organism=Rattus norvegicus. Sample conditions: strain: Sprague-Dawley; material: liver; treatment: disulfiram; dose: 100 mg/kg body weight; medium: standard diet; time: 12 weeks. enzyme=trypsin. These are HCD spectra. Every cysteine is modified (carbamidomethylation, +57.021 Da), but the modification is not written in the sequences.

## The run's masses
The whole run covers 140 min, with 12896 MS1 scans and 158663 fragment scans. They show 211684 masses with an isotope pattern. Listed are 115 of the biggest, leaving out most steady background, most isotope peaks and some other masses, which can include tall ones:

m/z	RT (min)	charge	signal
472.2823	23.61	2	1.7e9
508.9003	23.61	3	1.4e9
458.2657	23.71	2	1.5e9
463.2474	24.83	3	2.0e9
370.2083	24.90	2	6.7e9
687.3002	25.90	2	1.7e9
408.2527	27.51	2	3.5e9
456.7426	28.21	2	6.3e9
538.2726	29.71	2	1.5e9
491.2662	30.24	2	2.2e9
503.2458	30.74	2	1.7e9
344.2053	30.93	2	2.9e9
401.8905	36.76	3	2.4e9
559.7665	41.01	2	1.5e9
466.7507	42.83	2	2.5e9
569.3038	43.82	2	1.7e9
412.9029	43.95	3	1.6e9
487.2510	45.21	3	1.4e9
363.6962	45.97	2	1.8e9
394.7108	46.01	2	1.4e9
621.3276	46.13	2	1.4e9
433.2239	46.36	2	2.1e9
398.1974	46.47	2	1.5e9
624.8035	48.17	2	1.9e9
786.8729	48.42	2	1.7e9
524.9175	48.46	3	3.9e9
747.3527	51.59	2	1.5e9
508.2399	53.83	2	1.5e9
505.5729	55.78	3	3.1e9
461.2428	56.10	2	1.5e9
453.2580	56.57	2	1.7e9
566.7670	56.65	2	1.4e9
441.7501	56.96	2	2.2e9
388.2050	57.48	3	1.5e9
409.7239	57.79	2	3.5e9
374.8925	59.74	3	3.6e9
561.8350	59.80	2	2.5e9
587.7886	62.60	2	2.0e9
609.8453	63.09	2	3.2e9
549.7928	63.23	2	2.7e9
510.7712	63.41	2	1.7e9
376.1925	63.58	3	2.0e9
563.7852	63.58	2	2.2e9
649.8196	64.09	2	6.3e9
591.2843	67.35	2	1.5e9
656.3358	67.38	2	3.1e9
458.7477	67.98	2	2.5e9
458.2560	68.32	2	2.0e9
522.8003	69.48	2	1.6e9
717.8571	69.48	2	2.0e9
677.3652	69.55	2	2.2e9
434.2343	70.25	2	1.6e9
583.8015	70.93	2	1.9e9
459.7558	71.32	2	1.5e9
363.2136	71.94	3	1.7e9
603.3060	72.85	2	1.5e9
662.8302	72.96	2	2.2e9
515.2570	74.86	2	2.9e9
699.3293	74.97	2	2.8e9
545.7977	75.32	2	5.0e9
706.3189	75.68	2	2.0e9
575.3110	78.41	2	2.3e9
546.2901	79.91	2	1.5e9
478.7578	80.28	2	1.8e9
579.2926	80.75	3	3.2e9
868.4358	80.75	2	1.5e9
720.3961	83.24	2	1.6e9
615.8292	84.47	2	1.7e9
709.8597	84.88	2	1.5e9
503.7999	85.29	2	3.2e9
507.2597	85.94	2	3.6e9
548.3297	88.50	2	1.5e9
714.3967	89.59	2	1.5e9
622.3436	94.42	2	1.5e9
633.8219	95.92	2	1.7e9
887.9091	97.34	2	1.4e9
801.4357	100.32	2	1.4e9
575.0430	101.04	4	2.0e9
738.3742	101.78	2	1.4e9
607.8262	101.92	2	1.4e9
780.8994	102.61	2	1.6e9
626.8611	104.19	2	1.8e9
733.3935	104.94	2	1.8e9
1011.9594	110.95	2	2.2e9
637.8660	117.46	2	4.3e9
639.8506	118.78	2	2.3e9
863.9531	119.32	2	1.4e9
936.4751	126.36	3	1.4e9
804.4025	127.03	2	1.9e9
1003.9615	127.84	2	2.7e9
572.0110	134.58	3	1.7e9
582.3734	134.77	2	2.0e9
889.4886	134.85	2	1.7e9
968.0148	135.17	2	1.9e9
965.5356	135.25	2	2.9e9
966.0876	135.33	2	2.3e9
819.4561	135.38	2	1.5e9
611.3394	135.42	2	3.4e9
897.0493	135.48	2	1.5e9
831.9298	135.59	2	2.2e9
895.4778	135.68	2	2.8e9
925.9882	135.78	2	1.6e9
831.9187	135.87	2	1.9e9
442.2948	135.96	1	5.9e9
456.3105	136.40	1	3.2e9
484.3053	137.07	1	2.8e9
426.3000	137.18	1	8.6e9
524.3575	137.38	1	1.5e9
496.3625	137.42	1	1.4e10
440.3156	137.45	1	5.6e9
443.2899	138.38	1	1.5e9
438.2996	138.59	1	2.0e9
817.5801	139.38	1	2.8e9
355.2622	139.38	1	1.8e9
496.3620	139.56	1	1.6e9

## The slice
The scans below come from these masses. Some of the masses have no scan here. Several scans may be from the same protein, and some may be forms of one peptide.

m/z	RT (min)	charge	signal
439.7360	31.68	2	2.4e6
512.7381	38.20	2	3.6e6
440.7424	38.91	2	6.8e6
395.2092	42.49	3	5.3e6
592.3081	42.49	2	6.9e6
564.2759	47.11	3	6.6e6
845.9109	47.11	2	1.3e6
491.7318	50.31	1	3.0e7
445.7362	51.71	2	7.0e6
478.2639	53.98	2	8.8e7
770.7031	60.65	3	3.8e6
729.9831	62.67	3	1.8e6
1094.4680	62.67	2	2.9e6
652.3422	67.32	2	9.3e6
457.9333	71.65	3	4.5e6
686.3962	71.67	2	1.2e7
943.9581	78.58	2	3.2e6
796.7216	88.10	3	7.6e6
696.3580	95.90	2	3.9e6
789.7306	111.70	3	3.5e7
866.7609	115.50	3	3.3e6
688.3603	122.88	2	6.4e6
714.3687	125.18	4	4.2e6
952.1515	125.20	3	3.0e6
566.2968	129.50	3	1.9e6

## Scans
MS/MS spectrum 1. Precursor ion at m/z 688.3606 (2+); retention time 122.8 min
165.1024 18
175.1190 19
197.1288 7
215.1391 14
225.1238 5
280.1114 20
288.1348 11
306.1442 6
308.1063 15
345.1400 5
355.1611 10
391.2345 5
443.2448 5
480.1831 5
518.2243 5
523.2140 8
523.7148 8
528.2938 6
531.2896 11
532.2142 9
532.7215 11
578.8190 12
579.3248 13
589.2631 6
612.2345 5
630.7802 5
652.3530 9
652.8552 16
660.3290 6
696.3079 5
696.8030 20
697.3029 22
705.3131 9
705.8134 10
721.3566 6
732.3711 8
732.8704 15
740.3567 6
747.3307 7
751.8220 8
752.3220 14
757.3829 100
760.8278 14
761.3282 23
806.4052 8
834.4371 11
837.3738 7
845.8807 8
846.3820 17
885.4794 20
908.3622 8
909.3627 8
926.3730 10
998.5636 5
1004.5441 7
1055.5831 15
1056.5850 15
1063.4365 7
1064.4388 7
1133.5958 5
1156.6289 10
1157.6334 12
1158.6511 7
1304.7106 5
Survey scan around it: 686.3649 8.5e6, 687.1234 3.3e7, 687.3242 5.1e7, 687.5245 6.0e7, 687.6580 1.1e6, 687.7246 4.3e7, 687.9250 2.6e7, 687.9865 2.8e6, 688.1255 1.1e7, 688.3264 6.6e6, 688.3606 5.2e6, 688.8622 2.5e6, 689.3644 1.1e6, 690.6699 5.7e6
Matched peaks: [(721.3566, "y6"), (834.4371, "y7"), (1004.5441, "y9"), (1133.5958, "y10"), (225.1238, "b2-H2O"), (215.1391, "a2")]
Top hit: ELEGLLQDMSIK
Confidence: good, 90%

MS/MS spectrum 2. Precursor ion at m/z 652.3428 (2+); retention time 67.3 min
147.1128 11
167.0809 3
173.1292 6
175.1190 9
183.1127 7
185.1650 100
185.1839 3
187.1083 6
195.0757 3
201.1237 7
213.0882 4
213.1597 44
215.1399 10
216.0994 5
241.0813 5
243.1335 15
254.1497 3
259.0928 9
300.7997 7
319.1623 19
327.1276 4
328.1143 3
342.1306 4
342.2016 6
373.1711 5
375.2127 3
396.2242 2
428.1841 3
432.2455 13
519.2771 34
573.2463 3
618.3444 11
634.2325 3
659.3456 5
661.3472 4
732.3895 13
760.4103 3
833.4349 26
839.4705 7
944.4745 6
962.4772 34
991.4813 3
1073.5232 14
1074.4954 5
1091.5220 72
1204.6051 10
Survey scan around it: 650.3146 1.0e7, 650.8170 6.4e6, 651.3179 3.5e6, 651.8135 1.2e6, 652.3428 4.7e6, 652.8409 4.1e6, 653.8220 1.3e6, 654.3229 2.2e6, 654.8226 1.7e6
Matched peaks: [(147.1128, "y1"), (319.1623, "y3"), (432.2455, "y4"), (519.2771, "y5"), (618.3444, "y6"), (732.3895, "y7"), (833.4349, "y8"), (962.4772, "y9"), (1091.5220, "y10"), (1204.6051, "y11"), (213.1597, "b2"), (342.2016, "b3"), (944.4745, "y9-H2O"), (1074.4954, "y10-NH3"), (185.1650, "a2"), (173.1292, "int. SL-CO"), (183.1127, "int. SL-H2O"), (187.1083, "int. VS"), (201.1237, "int. SL"), (215.1399, "int. LE-CO"), (216.0994, "int. TN"), (241.0813, "int. EE-H2O"), (243.1335, "int. LE"), (259.0928, "int. EE"), (373.1711, "int. SLGD")]
Top hit: VLEETNVSLGDK
Confidence: firm, 99%

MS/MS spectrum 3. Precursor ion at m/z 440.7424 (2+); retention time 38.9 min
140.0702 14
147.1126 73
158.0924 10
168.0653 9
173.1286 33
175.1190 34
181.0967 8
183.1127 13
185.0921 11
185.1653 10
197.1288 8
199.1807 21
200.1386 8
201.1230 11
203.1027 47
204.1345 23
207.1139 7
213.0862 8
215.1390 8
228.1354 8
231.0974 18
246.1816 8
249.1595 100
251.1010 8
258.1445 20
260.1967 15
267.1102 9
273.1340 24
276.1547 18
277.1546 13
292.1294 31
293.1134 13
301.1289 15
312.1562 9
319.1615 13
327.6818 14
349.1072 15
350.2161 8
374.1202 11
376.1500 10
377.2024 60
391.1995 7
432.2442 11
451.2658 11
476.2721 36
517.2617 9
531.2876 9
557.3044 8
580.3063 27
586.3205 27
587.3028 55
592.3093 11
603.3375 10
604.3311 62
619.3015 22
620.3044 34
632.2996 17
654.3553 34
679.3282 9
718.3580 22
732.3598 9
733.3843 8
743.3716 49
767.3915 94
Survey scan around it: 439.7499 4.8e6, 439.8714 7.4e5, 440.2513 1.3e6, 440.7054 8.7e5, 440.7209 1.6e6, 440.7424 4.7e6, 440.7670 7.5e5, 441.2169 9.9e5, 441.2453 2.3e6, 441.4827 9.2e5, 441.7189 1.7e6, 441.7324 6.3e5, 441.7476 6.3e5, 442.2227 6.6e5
Matched peaks: [(147.1126, "y1"), (276.1547, "y2"), (377.2024, "y3"), (476.2721, "y4"), (604.3311, "y5"), (767.3915, "y6"), (277.1546, "b2"), (258.1445, "y2-H2O"), (586.3205, "y5-H2O"), (587.3028, "y5-NH3"), (249.1595, "a2"), (173.1286, "int. VT-CO"), (183.1127, "int. VT-H2O"), (200.1386, "int. QV-CO"), (201.1230, "int. VT"), (203.1027, "int. TE-CO"), (213.0862, "int. TE-H2O"), (228.1354, "int. QV"), (231.0974, "int. TE"), (292.1294, "int. YQ"), (391.1995, "int. YQV")]
Top hit: IYQVTEK
Confidence: firm, 99%

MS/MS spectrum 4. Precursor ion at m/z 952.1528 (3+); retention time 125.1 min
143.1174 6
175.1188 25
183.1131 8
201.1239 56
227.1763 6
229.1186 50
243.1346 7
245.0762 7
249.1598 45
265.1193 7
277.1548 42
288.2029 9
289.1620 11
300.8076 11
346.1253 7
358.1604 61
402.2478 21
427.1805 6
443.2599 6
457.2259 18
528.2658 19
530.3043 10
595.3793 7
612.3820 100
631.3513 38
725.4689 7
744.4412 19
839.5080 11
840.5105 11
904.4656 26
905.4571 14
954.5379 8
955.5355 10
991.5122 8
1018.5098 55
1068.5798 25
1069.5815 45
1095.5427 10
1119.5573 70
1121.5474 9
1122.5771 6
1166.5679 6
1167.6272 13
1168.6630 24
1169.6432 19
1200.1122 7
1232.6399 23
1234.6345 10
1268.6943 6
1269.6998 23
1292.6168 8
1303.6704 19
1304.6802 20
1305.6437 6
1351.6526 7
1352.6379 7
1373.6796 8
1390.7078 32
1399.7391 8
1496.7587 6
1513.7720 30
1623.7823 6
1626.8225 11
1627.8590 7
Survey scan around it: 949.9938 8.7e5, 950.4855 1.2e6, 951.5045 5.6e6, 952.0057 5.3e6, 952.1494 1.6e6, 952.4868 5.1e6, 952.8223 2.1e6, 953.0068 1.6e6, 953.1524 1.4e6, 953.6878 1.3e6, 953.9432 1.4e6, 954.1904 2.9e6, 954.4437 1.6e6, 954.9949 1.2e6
Matched peaks: [(175.1188, "y1"), (289.1620, "y2"), (402.2478, "y3"), (530.3043, "y4"), (631.3513, "y5"), (744.4412, "y6"), (904.4656, "y7"), (1018.5098, "y8"), (1119.5573, "y9"), (1232.6399, "y10"), (1303.6704, "y11"), (1390.7078, "y12"), (229.1186, "b2"), (358.1604, "b3"), (457.2259, "b4"), (528.2658, "b5"), (1122.5771, "b10"), (1351.6526, "b12"), (1373.6796, "y12-NH3"), (201.1239, "a2"), (243.1346, "int. LE"), (1304.6802, "y11 iso1")]
Top hit: DLEVALTHKDDNISALTNCITQLNR
Confidence: firm, 99%
Probably mixed in: LYIDETVNDNIPLNLR, charge 2, m/z 951.50; its peaks: b2 277.1548, y2 288.2029, y5 612.3820, y6 725.4689, y7 839.5080, y8 954.5379, y9 1068.5798, y11 1268.6943

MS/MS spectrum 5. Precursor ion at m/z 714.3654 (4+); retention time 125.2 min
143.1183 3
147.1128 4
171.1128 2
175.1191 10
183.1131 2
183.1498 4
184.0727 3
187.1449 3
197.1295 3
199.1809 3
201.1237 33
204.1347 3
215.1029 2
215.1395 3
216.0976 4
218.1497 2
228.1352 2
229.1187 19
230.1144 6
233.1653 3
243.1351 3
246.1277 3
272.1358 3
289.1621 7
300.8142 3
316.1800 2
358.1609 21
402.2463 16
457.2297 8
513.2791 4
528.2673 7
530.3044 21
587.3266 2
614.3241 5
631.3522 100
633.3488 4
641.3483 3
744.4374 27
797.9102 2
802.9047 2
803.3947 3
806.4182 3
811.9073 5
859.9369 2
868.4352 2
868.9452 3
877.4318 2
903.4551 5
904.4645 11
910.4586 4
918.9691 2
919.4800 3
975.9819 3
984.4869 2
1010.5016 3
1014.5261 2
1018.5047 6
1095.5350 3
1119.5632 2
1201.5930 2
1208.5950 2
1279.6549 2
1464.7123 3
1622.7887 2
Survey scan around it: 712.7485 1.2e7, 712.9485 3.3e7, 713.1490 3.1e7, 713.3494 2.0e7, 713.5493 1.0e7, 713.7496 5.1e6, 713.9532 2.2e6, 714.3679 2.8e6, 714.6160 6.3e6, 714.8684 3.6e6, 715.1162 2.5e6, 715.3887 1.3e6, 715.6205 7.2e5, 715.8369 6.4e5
The same neutral mass as scan 4, at another charge and at about the same time. Recurring here: that scan's y2, y3, y4, y5, y6, y7, y8 and y9.
Matched peaks: [(175.1191, "y1"), (289.1621, "y2"), (402.2463, "y3"), (530.3044, "y4"), (631.3522, "y5"), (316.1800, "y5++"), (744.4374, "y6"), (904.4645, "y7"), (1018.5047, "y8"), (1119.5632, "y9"), (229.1187, "b2"), (358.1609, "b3"), (457.2297, "b4"), (528.2673, "b5"), (641.3483, "b6"), (1622.7887, "b15"), (811.9073, "b15++"), (918.9691, "b17++"), (975.9819, "b18++"), (272.1358, "y2-NH3"), (513.2791, "y4-NH3"), (614.3241, "y5-NH3"), (802.9047, "b15-H2O++"), (803.3947, "b15-NH3++"), (859.9369, "b16-NH3++"), (910.4586, "b17-NH3++"), (201.1237, "a2"), (143.1183, "int. VA-CO"), (171.1128, "int. VA"), (187.1449, "int. LT-CO"), (197.1295, "int. LT-H2O"), (215.1395, "int. LT"), (216.0976, "int. TN"), (228.1352, "int. NI"), (230.1144, "int. TQ"), (243.1351, "int. LE")]
Top hit: DLEVALTHKDDNISALTNCITQLNR
Confidence: firm, 99%

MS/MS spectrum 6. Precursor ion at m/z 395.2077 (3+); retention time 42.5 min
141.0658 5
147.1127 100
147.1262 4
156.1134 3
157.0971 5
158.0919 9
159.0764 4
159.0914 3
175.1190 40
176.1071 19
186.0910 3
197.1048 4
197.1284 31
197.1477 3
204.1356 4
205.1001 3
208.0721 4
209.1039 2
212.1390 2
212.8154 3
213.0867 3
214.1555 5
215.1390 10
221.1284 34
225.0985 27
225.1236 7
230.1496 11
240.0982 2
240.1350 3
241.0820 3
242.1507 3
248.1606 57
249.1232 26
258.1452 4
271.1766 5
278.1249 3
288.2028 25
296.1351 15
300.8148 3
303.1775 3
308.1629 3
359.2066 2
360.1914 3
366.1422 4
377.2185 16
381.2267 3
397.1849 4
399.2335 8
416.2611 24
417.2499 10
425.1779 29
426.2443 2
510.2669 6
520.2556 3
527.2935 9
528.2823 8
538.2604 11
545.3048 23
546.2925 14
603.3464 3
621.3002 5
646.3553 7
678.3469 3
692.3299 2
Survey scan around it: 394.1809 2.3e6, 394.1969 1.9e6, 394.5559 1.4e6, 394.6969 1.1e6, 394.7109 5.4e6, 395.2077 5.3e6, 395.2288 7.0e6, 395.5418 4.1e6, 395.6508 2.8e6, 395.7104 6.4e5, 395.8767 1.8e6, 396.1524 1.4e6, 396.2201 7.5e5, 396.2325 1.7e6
Matched peaks: [(175.1190, "y1"), (288.2028, "y2"), (416.2611, "y3"), (545.3048, "y4"), (646.3553, "y5"), (225.0985, "b2"), (296.1351, "b3"), (425.1779, "b4"), (538.2604, "b5"), (158.0919, "y1-NH3"), (271.1766, "y2-NH3"), (399.2335, "y3-NH3"), (527.2935, "y4-H2O"), (528.2823, "y4-NH3"), (278.1249, "b3-H2O"), (520.2556, "b5-H2O"), (621.3002, "b6-H2O"), (197.1048, "a2"), (397.1849, "a4"), (510.2669, "a5")]
Top hit: SHAELTEQIR
Confidence: firm, 99%

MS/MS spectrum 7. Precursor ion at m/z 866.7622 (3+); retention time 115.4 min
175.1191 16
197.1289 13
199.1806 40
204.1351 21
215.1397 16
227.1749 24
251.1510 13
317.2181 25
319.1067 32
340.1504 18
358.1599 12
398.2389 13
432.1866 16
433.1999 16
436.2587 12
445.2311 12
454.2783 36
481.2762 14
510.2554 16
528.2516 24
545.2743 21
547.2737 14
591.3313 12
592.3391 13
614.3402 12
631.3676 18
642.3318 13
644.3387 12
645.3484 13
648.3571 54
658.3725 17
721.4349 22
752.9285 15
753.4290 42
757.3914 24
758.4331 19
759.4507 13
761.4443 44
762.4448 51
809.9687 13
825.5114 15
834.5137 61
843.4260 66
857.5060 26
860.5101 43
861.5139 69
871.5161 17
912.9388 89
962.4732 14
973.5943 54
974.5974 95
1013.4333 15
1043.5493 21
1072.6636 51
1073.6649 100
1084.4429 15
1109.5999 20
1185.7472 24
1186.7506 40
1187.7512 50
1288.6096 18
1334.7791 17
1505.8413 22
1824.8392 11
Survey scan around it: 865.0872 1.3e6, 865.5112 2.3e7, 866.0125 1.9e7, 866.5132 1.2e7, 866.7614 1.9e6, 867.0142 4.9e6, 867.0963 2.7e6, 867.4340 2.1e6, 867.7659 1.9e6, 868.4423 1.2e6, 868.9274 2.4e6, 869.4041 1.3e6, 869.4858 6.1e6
Matched peaks: [(175.1191, "y1"), (1288.6096, "y11"), (912.9388, "y17++"), (962.4732, "y18++"), (358.1599, "b3"), (340.1504, "b3-H2O"), (510.2554, "b5-H2O"), (215.1397, "a2")]
Top hit: EIDLGFVPEGGPVGADDIEKQQER
Confidence: tentative, 60%
Not ruled out: none of these [tentative, 40%]
Probably mixed in: LLGNM[Oxidation]IVIVLGHHLGK, charge 2, m/z 865.51; its peaks: y2 204.1351, b2 227.1749, y3 317.2181, b4 398.2389, y4 454.2783, b5 545.2743, y5 591.3313, y6 648.3571, y7 761.4443, y8 860.5101, y9 973.5943, y10 1072.6636, y11 1185.7472

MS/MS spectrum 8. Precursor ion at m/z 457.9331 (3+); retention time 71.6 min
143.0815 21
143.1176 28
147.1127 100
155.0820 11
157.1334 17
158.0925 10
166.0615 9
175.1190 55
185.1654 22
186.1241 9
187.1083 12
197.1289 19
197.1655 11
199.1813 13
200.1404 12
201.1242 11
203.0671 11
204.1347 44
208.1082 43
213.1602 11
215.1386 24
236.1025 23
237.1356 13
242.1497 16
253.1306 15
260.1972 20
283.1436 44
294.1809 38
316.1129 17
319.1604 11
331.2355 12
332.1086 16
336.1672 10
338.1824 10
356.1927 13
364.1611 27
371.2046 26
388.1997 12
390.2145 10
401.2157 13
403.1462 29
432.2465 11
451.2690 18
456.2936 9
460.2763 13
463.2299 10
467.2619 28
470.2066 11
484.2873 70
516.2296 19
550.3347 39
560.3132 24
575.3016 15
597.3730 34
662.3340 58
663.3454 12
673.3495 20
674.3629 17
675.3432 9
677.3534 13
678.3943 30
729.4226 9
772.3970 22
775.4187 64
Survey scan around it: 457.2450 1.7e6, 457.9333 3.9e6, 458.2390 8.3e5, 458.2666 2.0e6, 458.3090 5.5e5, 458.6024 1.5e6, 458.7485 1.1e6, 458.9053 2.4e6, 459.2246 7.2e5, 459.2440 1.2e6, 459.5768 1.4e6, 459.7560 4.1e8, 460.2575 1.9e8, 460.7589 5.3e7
Matched peaks: [(147.1127, "y1"), (260.1972, "y2"), (331.2355, "y3"), (460.2763, "y4"), (575.3016, "y5"), (662.3340, "y6"), (775.4187, "y7"), (371.2046, "b3"), (484.2873, "b4"), (597.3730, "b5"), (467.2619, "b4-NH3"), (456.2936, "a4"), (316.1129, "int. DEA"), (332.1086, "int. SDE"), (356.1927, "int. QNL"), (403.1462, "int. SDEA")]
Top hit: KQNLILSDEAIK
Confidence: firm, 99%

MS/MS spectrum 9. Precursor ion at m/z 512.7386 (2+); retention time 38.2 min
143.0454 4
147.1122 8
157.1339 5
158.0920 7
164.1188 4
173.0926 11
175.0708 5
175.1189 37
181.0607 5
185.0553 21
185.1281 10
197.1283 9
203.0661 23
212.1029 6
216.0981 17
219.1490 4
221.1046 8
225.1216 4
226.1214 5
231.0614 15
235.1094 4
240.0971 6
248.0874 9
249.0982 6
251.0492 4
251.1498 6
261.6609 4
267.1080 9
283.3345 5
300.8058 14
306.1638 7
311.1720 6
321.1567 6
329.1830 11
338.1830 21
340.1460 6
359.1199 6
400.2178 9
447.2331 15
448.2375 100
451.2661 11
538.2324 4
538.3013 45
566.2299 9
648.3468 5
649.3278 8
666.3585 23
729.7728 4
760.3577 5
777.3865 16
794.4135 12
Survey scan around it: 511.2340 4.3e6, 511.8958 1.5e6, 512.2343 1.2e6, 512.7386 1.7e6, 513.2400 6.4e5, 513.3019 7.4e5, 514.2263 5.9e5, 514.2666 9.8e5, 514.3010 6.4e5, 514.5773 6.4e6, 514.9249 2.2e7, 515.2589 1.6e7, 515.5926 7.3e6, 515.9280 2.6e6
Matched peaks: [(175.1189, "y1"), (338.1830, "y2"), (451.2661, "y3"), (538.3013, "y4"), (666.3585, "y5"), (794.4135, "y6"), (231.0614, "b2"), (359.1199, "b3"), (158.0920, "y1-NH3"), (321.1567, "y2-NH3"), (648.3468, "y5-H2O"), (649.3278, "y5-NH3"), (777.3865, "y6-NH3"), (203.0661, "a2"), (311.1720, "int. QSL-H2O"), (329.1830, "int. QSL")]
Top hit: DDQQSLYR
Confidence: firm, 99%

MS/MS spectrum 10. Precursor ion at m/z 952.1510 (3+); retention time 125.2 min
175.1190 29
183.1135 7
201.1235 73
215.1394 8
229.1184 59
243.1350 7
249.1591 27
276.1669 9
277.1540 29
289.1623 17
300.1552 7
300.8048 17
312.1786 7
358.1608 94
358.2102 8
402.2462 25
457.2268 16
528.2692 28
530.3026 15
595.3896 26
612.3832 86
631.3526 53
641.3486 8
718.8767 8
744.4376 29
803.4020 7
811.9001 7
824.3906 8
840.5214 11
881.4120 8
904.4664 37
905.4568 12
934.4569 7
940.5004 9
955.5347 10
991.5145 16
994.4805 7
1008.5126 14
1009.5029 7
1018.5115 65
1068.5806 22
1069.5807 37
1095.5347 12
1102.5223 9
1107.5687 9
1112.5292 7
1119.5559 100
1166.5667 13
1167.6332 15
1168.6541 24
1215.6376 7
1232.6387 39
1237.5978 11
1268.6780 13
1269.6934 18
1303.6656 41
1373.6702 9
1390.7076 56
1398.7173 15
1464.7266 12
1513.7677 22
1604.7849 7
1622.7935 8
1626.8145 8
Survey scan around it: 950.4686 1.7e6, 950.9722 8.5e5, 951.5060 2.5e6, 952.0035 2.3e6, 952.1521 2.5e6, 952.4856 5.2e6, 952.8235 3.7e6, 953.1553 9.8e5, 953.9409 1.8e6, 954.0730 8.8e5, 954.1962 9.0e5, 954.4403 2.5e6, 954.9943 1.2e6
The same neutral mass as scan 5, at another charge and at about the same time. Shared peaks include that scan's y2, y3, y4, y5, y6, y7, y8 and y9.
Matched peaks: [(175.1190, "y1"), (289.1623, "y2"), (402.2462, "y3"), (530.3026, "y4"), (631.3526, "y5"), (744.4376, "y6"), (904.4664, "y7"), (1018.5115, "y8"), (1119.5559, "y9"), (1232.6387, "y10"), (1303.6656, "y11"), (1390.7076, "y12"), (1107.5687, "y19++"), (229.1184, "b2"), (358.1608, "b3"), (457.2268, "b4"), (528.2692, "b5"), (641.3486, "b6"), (1237.5978, "b11"), (1464.7266, "b13"), (1622.7935, "b15"), (811.9001, "b15++"), (1112.5292, "b20++"), (1102.5223, "y9-NH3"), (1373.6702, "y12-NH3"), (1604.7849, "b15-H2O"), (803.4020, "b15-NH3++"), (201.1235, "a2"), (215.1394, "int. LT"), (243.1350, "int. LE"), (300.1552, "int. EVA")]
Top hit: DLEVALTHKDDNISALTNCITQLNR
Confidence: firm, 99%

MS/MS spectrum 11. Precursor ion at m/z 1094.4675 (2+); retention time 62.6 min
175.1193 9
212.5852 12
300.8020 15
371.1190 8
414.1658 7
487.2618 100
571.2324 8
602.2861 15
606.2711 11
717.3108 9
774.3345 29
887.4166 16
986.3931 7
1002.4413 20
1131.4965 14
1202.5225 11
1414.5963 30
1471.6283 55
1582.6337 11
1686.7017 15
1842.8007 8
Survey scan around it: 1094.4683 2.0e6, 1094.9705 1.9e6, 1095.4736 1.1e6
Matched peaks: [(175.1193, "y1"), (487.2618, "y4"), (602.2861, "y5"), (887.4166, "y8"), (1002.4413, "y9"), (1131.4965, "y10"), (1202.5225, "y11"), (1686.7017, "y16"), (717.3108, "b7"), (774.3345, "b8"), (986.3931, "b10"), (1414.5963, "b14"), (1471.6283, "b15"), (1582.6337, "y15-NH3"), (571.2324, "b6-H2O")]
Top hit: LGDSESQGPDAEDLGDDPSQR
Confidence: firm, 99%

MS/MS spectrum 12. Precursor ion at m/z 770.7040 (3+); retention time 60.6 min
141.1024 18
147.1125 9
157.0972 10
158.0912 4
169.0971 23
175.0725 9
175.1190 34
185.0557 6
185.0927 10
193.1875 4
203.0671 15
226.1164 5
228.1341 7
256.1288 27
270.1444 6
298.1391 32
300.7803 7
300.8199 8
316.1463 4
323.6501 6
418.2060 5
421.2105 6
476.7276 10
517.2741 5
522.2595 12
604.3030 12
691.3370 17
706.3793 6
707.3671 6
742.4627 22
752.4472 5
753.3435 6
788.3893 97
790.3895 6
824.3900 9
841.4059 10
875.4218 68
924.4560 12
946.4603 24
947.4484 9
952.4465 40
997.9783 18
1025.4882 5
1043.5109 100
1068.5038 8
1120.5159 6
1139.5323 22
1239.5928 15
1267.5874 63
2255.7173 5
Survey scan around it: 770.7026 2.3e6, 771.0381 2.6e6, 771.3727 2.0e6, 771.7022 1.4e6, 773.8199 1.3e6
Matched peaks: [(175.1190, "y1"), (418.2060, "y3"), (517.2741, "y4"), (604.3030, "y5"), (691.3370, "y6"), (788.3893, "y7"), (875.4218, "y8"), (946.4603, "y9"), (1043.5109, "y10"), (522.2595, "y10++"), (997.9783, "y19++"), (203.0671, "b2"), (316.1463, "b3"), (1068.5038, "b10"), (1139.5323, "b11"), (1267.5874, "b12"), (158.0912, "y1-NH3"), (185.0557, "b2-H2O"), (298.1391, "b3-H2O"), (753.3435, "b15-NH3++"), (175.0725, "a2"), (1239.5928, "a12"), (141.1024, "int. PA-CO"), (157.0972, "int. PS-CO"), (169.0971, "int. PA"), (185.0927, "int. PS"), (226.1164, "int. QP"), (228.1341, "int. VQ"), (256.1288, "int. PAS")]
Top hit: DSLPSGPREEAQPASPSSVQDR
Confidence: firm, 99%

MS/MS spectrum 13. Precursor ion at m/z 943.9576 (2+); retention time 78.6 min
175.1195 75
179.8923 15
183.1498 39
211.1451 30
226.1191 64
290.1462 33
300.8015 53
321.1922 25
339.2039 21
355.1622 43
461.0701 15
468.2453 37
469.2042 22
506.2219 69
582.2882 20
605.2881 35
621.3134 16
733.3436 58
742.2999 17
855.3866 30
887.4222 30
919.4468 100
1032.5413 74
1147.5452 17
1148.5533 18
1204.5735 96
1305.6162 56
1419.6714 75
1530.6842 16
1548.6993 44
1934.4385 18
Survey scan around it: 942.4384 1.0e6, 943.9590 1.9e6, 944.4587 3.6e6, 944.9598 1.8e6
Matched peaks: [(175.1195, "y1"), (290.1462, "y2"), (506.2219, "y4"), (605.2881, "y5"), (733.3436, "y6"), (919.4468, "y8"), (1032.5413, "y9"), (1147.5452, "y10"), (1204.5735, "y11"), (1305.6162, "y12"), (1419.6714, "y13"), (1548.6993, "y14"), (887.4222, "y16++"), (211.1451, "b2"), (339.2039, "b3"), (468.2453, "b4"), (582.2882, "b5"), (855.3866, "b8"), (1530.6842, "y14-H2O"), (321.1922, "b3-H2O"), (183.1498, "a2"), (226.1191, "int. PQ"), (355.1622, "int. PQE"), (469.2042, "int. PQEN"), (1148.5533, "y10 iso1")]
Top hit: LPQENTGDISVQVSEDR
Confidence: firm, 99%

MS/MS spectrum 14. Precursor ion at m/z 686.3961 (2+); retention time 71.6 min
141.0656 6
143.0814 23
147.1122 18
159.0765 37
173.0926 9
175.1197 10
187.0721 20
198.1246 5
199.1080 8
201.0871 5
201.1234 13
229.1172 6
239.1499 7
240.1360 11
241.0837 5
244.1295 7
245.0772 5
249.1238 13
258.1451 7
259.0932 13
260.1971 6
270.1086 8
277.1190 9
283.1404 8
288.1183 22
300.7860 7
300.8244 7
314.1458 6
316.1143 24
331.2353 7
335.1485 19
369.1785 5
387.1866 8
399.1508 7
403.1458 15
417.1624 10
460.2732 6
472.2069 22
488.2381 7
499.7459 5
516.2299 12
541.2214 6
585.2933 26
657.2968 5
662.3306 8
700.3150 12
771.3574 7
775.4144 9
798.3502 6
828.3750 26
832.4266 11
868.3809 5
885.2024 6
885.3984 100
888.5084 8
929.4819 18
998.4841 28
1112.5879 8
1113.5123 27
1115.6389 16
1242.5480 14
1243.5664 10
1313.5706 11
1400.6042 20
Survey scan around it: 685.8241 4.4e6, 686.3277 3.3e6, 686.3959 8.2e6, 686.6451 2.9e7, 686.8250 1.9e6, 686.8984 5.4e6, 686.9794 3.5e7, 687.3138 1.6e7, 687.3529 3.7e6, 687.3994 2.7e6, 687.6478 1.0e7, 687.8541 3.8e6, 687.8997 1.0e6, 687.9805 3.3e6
The same neutral mass as scan 8, in a different charge state and at about the same time. The peaks in common include that scan's y1, y2, y3, y4, y6 and y7.
Matched peaks: [(147.1122, "y1"), (260.1971, "y2"), (331.2353, "y3"), (460.2732, "y4"), (662.3306, "y6"), (775.4144, "y7"), (888.5084, "y8"), (1115.6389, "y10"), (1112.5879, "b10"), (239.1499, "b2-H2O"), (240.1360, "b2-NH3")]
Top hit: KQNLILSDEAIK
Confidence: good, 90%
Probably mixed in: AATGEEVSAEDLGGADLHCR, charge 3, m/z 686.65; its peaks: b2 143.0814, y1 175.1197, b3 244.1295, y2 335.1485, y3 472.2069, y4 585.2933, y5 700.3150, y6 771.3574, y7 828.3750, y8 885.3984, y9 998.4841, y10 1113.5123, y11 1242.5480

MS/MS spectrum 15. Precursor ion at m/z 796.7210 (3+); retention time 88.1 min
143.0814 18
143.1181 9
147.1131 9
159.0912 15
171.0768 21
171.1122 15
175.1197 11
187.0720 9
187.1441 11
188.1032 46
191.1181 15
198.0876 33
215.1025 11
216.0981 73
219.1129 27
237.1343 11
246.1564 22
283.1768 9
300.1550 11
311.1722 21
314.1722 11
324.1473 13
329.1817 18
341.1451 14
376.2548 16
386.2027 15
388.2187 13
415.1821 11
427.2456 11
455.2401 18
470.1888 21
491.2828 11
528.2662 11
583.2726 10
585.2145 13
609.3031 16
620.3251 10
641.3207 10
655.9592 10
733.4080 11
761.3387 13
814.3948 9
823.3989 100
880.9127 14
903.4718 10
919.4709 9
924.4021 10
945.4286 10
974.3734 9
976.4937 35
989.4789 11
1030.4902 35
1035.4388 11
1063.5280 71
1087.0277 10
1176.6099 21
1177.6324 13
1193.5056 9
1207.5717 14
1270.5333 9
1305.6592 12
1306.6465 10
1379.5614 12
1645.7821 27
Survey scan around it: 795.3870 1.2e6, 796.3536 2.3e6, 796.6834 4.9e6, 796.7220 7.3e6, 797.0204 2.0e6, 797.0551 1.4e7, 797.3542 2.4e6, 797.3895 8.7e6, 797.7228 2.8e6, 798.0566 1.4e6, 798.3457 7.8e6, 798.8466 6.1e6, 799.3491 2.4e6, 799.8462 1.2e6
Matched peaks: [(147.1131, "y1"), (376.2548, "y3"), (491.2828, "y4"), (620.3251, "y5"), (733.4080, "y6"), (919.4709, "y8"), (976.4937, "y9"), (1063.5280, "y10"), (1176.6099, "y11"), (1305.6592, "y12"), (1645.7821, "y16"), (823.3989, "y16++"), (880.9127, "y17++"), (945.4286, "y18++"), (1030.4902, "y20++"), (1087.0277, "y21++"), (216.0981, "b2"), (329.1817, "b3"), (386.2027, "b4"), (814.3948, "y16-H2O++"), (198.0876, "b2-H2O"), (311.1722, "b3-H2O"), (188.1032, "a2"), (143.1181, "int. LG-CO"), (171.1122, "int. LG"), (187.0720, "int. GE"), (300.1550, "int. GLE"), (341.1451, "int. PGGE"), (415.1821, "int. GLED"), (470.1888, "int. PGGEE"), (583.2726, "int. PGGEEI")]
Top hit: NTLGLEDPGGEEISGGELEDTKK
Confidence: firm, 99%

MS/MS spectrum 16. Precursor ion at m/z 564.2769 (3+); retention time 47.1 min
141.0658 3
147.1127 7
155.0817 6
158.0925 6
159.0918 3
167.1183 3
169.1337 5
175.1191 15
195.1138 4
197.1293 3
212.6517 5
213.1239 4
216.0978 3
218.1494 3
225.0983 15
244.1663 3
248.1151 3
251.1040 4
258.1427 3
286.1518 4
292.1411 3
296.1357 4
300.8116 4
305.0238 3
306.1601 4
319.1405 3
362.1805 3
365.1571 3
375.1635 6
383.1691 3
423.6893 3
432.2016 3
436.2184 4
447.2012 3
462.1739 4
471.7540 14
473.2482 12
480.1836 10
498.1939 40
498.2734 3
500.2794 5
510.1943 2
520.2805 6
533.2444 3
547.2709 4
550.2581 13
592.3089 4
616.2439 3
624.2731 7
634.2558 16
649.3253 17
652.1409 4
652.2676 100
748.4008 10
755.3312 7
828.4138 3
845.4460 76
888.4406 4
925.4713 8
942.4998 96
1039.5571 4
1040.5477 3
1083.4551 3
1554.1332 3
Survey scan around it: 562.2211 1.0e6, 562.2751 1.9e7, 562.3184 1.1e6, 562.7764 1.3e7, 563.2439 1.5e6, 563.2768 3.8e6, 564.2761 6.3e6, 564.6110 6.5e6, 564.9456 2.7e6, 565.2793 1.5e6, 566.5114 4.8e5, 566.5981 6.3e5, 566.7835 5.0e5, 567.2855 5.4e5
Matched peaks: [(175.1191, "y1"), (436.2184, "y4"), (550.2581, "y5"), (649.3253, "y6"), (748.4008, "y7"), (845.4460, "y8"), (942.4998, "y9"), (471.7540, "y9++"), (1039.5571, "y10"), (520.2805, "y10++"), (225.0983, "b2"), (296.1357, "b3"), (383.1691, "b4"), (498.1939, "b5"), (652.2676, "b7"), (375.1635, "b8++"), (423.6893, "b9++"), (158.0925, "y1-NH3"), (828.4138, "y8-NH3"), (925.4713, "y9-NH3"), (365.1571, "b4-H2O"), (480.1836, "b5-H2O"), (634.2558, "b7-H2O"), (624.2731, "a7"), (155.0817, "int. PG"), (167.1183, "int. PP-CO"), (169.1337, "int. PV-CO"), (195.1138, "int. PP"), (197.1293, "int. PV")]
Top hit: HSASDPGPPPVVNSSSR
Confidence: firm, 99%

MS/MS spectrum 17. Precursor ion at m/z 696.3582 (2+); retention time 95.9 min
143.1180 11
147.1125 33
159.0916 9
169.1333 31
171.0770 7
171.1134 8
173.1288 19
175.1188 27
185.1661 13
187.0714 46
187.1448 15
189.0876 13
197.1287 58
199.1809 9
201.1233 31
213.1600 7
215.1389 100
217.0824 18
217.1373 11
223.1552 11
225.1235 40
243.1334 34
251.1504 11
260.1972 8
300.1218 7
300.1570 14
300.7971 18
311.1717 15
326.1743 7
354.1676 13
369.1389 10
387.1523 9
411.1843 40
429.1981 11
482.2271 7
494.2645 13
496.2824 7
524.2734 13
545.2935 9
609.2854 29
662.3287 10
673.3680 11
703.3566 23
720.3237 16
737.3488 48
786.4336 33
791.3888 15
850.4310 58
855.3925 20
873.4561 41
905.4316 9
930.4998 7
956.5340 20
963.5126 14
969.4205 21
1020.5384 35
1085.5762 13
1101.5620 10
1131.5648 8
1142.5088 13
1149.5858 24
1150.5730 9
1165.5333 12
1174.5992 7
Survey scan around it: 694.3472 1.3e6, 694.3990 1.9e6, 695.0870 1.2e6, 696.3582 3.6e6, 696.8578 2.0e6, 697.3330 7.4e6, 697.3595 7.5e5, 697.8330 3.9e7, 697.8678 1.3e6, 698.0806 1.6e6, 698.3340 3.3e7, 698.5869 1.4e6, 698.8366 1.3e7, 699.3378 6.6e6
Against scan 1, this peptide measures about 16.00 Da heavier. Moved by the same mass: scan 1's y6 to 737.3488, y7 to 850.4310, y9 to 1020.5384, y10 to 1149.5858.
Matched peaks: [(147.1125, "y1"), (260.1972, "y2"), (494.2645, "y4"), (609.2854, "y5"), (737.3488, "y6"), (850.4310, "y7"), (963.5126, "y8"), (1020.5384, "y9"), (1149.5858, "y10"), (243.1334, "b2"), (429.1981, "b4"), (545.2935, "y5-CH4SO"), (720.3237, "y6-NH3"), (786.4336, "y7-CH4SO"), (956.5340, "y9-CH4SO"), (1085.5762, "y10-CH4SO"), (1131.5648, "y10-H2O"), (225.1235, "b2-H2O"), (354.1676, "b3-H2O"), (411.1843, "b4-H2O"), (524.2734, "b5-H2O"), (215.1389, "a2"), (143.1180, "int. GL-CO"), (171.1134, "int. GL"), (173.1288, "int. SI-CO"), (187.0714, "int. EG"), (201.1233, "int. SI"), (300.1570, "int. LEG")]
Top hit: ELEGLLQDM[Oxidation]SIK
Confidence: firm, 99%

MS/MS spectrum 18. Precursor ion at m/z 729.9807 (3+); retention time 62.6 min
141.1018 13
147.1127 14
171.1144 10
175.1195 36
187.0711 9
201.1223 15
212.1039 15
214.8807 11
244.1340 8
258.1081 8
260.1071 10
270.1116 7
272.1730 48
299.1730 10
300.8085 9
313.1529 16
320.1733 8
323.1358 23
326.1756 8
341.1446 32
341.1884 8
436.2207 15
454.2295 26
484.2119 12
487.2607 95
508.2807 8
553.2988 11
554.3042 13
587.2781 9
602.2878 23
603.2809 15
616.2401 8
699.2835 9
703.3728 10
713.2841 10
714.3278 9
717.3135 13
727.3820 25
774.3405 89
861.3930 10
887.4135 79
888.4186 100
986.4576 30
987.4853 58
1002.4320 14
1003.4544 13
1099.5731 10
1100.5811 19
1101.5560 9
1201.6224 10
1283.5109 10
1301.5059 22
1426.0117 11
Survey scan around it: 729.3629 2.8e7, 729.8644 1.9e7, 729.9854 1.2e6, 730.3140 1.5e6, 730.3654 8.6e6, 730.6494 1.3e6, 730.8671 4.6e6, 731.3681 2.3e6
The same neutral mass as scan 11, in a different charge state and at about the same time. The peaks in common include scan 11's b7, b8, y1, y4, y5, y8 and y9.
Matched peaks: [(175.1195, "y1"), (487.2607, "y4"), (244.1340, "y4++"), (602.2878, "y5"), (887.4135, "y8"), (1002.4320, "y9"), (171.1144, "b2"), (717.3135, "b7"), (774.3405, "b8"), (1301.5059, "b13"), (484.2119, "b5-H2O"), (699.2835, "b7-H2O"), (1283.5109, "b13-H2O"), (341.1446, "int. GPDA")]
Top hit: LGDSESQGPDAEDLGDDPSQR
Confidence: good, 90%

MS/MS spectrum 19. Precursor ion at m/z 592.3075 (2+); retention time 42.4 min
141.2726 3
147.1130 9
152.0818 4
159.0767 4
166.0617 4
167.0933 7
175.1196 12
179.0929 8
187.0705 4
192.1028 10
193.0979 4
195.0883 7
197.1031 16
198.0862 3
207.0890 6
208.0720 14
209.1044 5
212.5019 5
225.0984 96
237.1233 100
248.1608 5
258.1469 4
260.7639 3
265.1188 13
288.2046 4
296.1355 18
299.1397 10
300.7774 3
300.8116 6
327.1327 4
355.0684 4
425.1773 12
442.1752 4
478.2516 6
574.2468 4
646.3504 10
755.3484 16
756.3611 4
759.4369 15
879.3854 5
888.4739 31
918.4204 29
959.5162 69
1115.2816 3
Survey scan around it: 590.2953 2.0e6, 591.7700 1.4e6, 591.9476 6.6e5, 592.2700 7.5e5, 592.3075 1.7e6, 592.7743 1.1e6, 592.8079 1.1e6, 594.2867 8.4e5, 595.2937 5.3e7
Same neutral mass as scan 6, in a different charge state and at about the same time. The peaks in common include that scan's b2, b3, b4, y1, y2 and y5.
Matched peaks: [(175.1196, "y1"), (288.2046, "y2"), (646.3504, "y5"), (759.4369, "y6"), (888.4739, "y7"), (959.5162, "y8"), (225.0984, "b2"), (296.1355, "b3"), (425.1773, "b4"), (207.0890, "b2-H2O"), (879.3854, "b8-NH3"), (197.1031, "a2"), (209.1044, "int. HA")]
Top hit: SHAELTEQIR
Confidence: firm, 99%

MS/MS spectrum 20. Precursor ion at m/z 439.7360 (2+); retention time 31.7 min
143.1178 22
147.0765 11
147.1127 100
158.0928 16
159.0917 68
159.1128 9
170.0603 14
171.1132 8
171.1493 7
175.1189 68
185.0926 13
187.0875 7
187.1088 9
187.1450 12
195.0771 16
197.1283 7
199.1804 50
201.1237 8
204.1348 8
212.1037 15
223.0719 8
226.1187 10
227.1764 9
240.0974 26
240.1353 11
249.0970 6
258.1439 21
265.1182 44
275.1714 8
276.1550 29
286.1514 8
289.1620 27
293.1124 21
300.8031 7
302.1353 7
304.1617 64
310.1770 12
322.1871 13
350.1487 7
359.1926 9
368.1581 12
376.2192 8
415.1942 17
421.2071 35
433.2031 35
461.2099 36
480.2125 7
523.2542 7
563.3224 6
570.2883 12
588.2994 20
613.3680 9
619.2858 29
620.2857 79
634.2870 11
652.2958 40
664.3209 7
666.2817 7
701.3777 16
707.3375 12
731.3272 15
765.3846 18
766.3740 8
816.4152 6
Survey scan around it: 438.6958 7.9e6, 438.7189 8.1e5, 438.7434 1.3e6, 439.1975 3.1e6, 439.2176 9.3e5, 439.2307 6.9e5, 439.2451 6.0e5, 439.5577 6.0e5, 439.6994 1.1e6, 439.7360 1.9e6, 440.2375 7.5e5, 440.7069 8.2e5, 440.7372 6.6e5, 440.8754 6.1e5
Matched peaks: [(147.1127, "y1"), (275.1714, "y2"), (376.2192, "y3"), (523.2542, "y4"), (652.2958, "y5"), (765.3846, "y6"), (227.1764, "b2"), (258.1439, "y2-NH3"), (359.1926, "y3-NH3"), (588.2994, "y5-CH4SO"), (634.2870, "y5-H2O"), (199.1804, "a2")]
Top hit: LLEM[Oxidation]TQK
Confidence: firm, 99%

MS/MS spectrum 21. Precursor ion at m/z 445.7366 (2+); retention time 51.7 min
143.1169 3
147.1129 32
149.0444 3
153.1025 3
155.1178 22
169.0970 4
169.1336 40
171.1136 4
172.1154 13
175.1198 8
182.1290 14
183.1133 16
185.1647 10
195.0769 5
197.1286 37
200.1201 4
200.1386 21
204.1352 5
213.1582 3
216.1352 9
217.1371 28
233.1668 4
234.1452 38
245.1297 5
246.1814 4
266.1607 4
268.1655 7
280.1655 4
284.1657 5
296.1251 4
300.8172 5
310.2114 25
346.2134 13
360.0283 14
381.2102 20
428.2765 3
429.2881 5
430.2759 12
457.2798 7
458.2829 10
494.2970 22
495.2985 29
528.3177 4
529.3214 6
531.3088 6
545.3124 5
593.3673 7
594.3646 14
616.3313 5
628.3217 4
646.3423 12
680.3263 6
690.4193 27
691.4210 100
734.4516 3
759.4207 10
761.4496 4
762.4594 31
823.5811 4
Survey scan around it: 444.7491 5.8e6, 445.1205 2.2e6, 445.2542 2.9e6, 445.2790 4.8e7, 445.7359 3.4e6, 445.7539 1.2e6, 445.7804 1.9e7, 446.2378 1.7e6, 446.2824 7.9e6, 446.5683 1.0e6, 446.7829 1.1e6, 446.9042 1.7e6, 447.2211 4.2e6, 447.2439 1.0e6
Matched peaks: [(147.1129, "y1"), (234.1452, "y2"), (531.3088, "y5"), (266.1607, "y5++"), (646.3423, "y6"), (759.4207, "y7"), (245.1297, "b2"), (216.1352, "y2-H2O"), (628.3217, "y6-H2O"), (217.1371, "a2")]
Top hit: MLDTPVSK
Confidence: firm, 98%

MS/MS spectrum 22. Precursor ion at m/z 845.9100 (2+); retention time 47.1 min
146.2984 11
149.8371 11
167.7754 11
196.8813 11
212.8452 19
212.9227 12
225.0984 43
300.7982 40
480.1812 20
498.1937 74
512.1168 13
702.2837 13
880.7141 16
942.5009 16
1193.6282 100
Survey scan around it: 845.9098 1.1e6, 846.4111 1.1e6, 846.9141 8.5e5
The same neutral mass as scan 16, in a different charge state and at about the same time. Shared peaks include scan 16's b2, b5 and y9.
Matched peaks: [(942.5009, "y9"), (1193.6282, "y12"), (225.0984, "b2"), (498.1937, "b5"), (480.1812, "b5-H2O")]
Top hit: HSASDPGPPPVVNSSSR
Confidence: tentative, 60%
Not ruled out: none of these [tentative, 40%]

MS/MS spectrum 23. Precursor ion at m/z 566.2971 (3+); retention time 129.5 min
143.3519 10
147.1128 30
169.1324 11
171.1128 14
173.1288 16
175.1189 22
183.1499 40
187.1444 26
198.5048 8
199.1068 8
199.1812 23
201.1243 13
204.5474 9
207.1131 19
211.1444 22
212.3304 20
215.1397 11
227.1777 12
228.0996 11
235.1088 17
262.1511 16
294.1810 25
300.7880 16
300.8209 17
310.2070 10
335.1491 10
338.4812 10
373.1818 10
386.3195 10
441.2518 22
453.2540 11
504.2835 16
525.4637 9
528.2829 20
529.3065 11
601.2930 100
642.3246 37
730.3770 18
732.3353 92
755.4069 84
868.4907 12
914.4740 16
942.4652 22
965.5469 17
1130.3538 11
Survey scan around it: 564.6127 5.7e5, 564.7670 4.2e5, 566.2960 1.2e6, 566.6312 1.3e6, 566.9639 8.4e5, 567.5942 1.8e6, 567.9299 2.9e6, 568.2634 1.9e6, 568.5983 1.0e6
Matched peaks: [(147.1128, "y1"), (294.1810, "y2"), (441.2518, "y3"), (528.2829, "y4"), (642.3246, "y5"), (755.4069, "y6"), (868.4907, "y7"), (965.5469, "y8"), (201.1243, "b2"), (601.2930, "b5"), (732.3353, "b6"), (942.4652, "b8"), (173.1288, "a2"), (914.4740, "a8"), (183.1499, "int. PI-CO"), (199.1812, "int. II-CO"), (207.1131, "int. SF-CO"), (211.1444, "int. PI"), (227.1777, "int. II"), (235.1088, "int. SF")]
Top hit: SIREDMPIINSFFK
Confidence: firm, 99%

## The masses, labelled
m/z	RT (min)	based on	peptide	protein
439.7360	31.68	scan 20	LLEM[Oxidation]TQK	Mia3
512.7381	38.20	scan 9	DDQQSLYR	Mia3
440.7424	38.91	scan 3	IYQVTEK	Mia3
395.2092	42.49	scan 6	SHAELTEQIR	Mia3
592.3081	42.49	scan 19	SHAELTEQIR	Mia3
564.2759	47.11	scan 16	HSASDPGPPPVVNSSSR	Mia3
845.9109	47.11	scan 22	HSASDPGPPPVVNSSSR (uncertain)	Mia3, if the peptide is right
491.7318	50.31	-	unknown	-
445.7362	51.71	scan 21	MLDTPVSK	Mia3
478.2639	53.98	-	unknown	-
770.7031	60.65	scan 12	DSLPSGPREEAQPASPSSVQDR	Mia3
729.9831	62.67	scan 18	LGDSESQGPDAEDLGDDPSQR	Mia3
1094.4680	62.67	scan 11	LGDSESQGPDAEDLGDDPSQR	Mia3
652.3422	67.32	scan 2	VLEETNVSLGDK	Mia3
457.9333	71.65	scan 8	KQNLILSDEAIK	Mia3
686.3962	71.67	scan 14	KQNLILSDEAIK	Mia3
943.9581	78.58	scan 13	LPQENTGDISVQVSEDR	Mia3
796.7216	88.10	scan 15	NTLGLEDPGGEEISGGELEDTKK	Mia3
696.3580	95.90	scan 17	ELEGLLQDM[Oxidation]SIK	Mia3
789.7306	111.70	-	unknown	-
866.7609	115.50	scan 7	EIDLGFVPEGGPVGADDIEKQQER (uncertain)	Mia3, if the peptide is right
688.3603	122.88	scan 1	ELEGLLQDMSIK	Mia3
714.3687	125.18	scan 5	DLEVALTHKDDNISALTNCITQLNR	Mia3
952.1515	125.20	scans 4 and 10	DLEVALTHKDDNISALTNCITQLNR	Mia3
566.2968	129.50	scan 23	SIREDMPIINSFFK	Mia3

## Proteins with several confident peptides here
- Scans 1, 2, 3, 4, 5, 6, 8, 9, 10, 11, 12, 13, 14, 15, 16, 17, 18, 19, 20, 21 and 23: 15 peptides of MIA SH3 domain ER export factor 3 (Mia3, A0ABK0LMS4). These scans cover residues 850-893, 905-926, 935-946, 981-988, 1053-1069, 1274-1280, 1319-1330, 1337-1348, 1439-1448, 1456-1480, 1692-1698, 1790-1806 and 1939-1960 of its 1968 residues. Scans 7 and 22 may belong here too.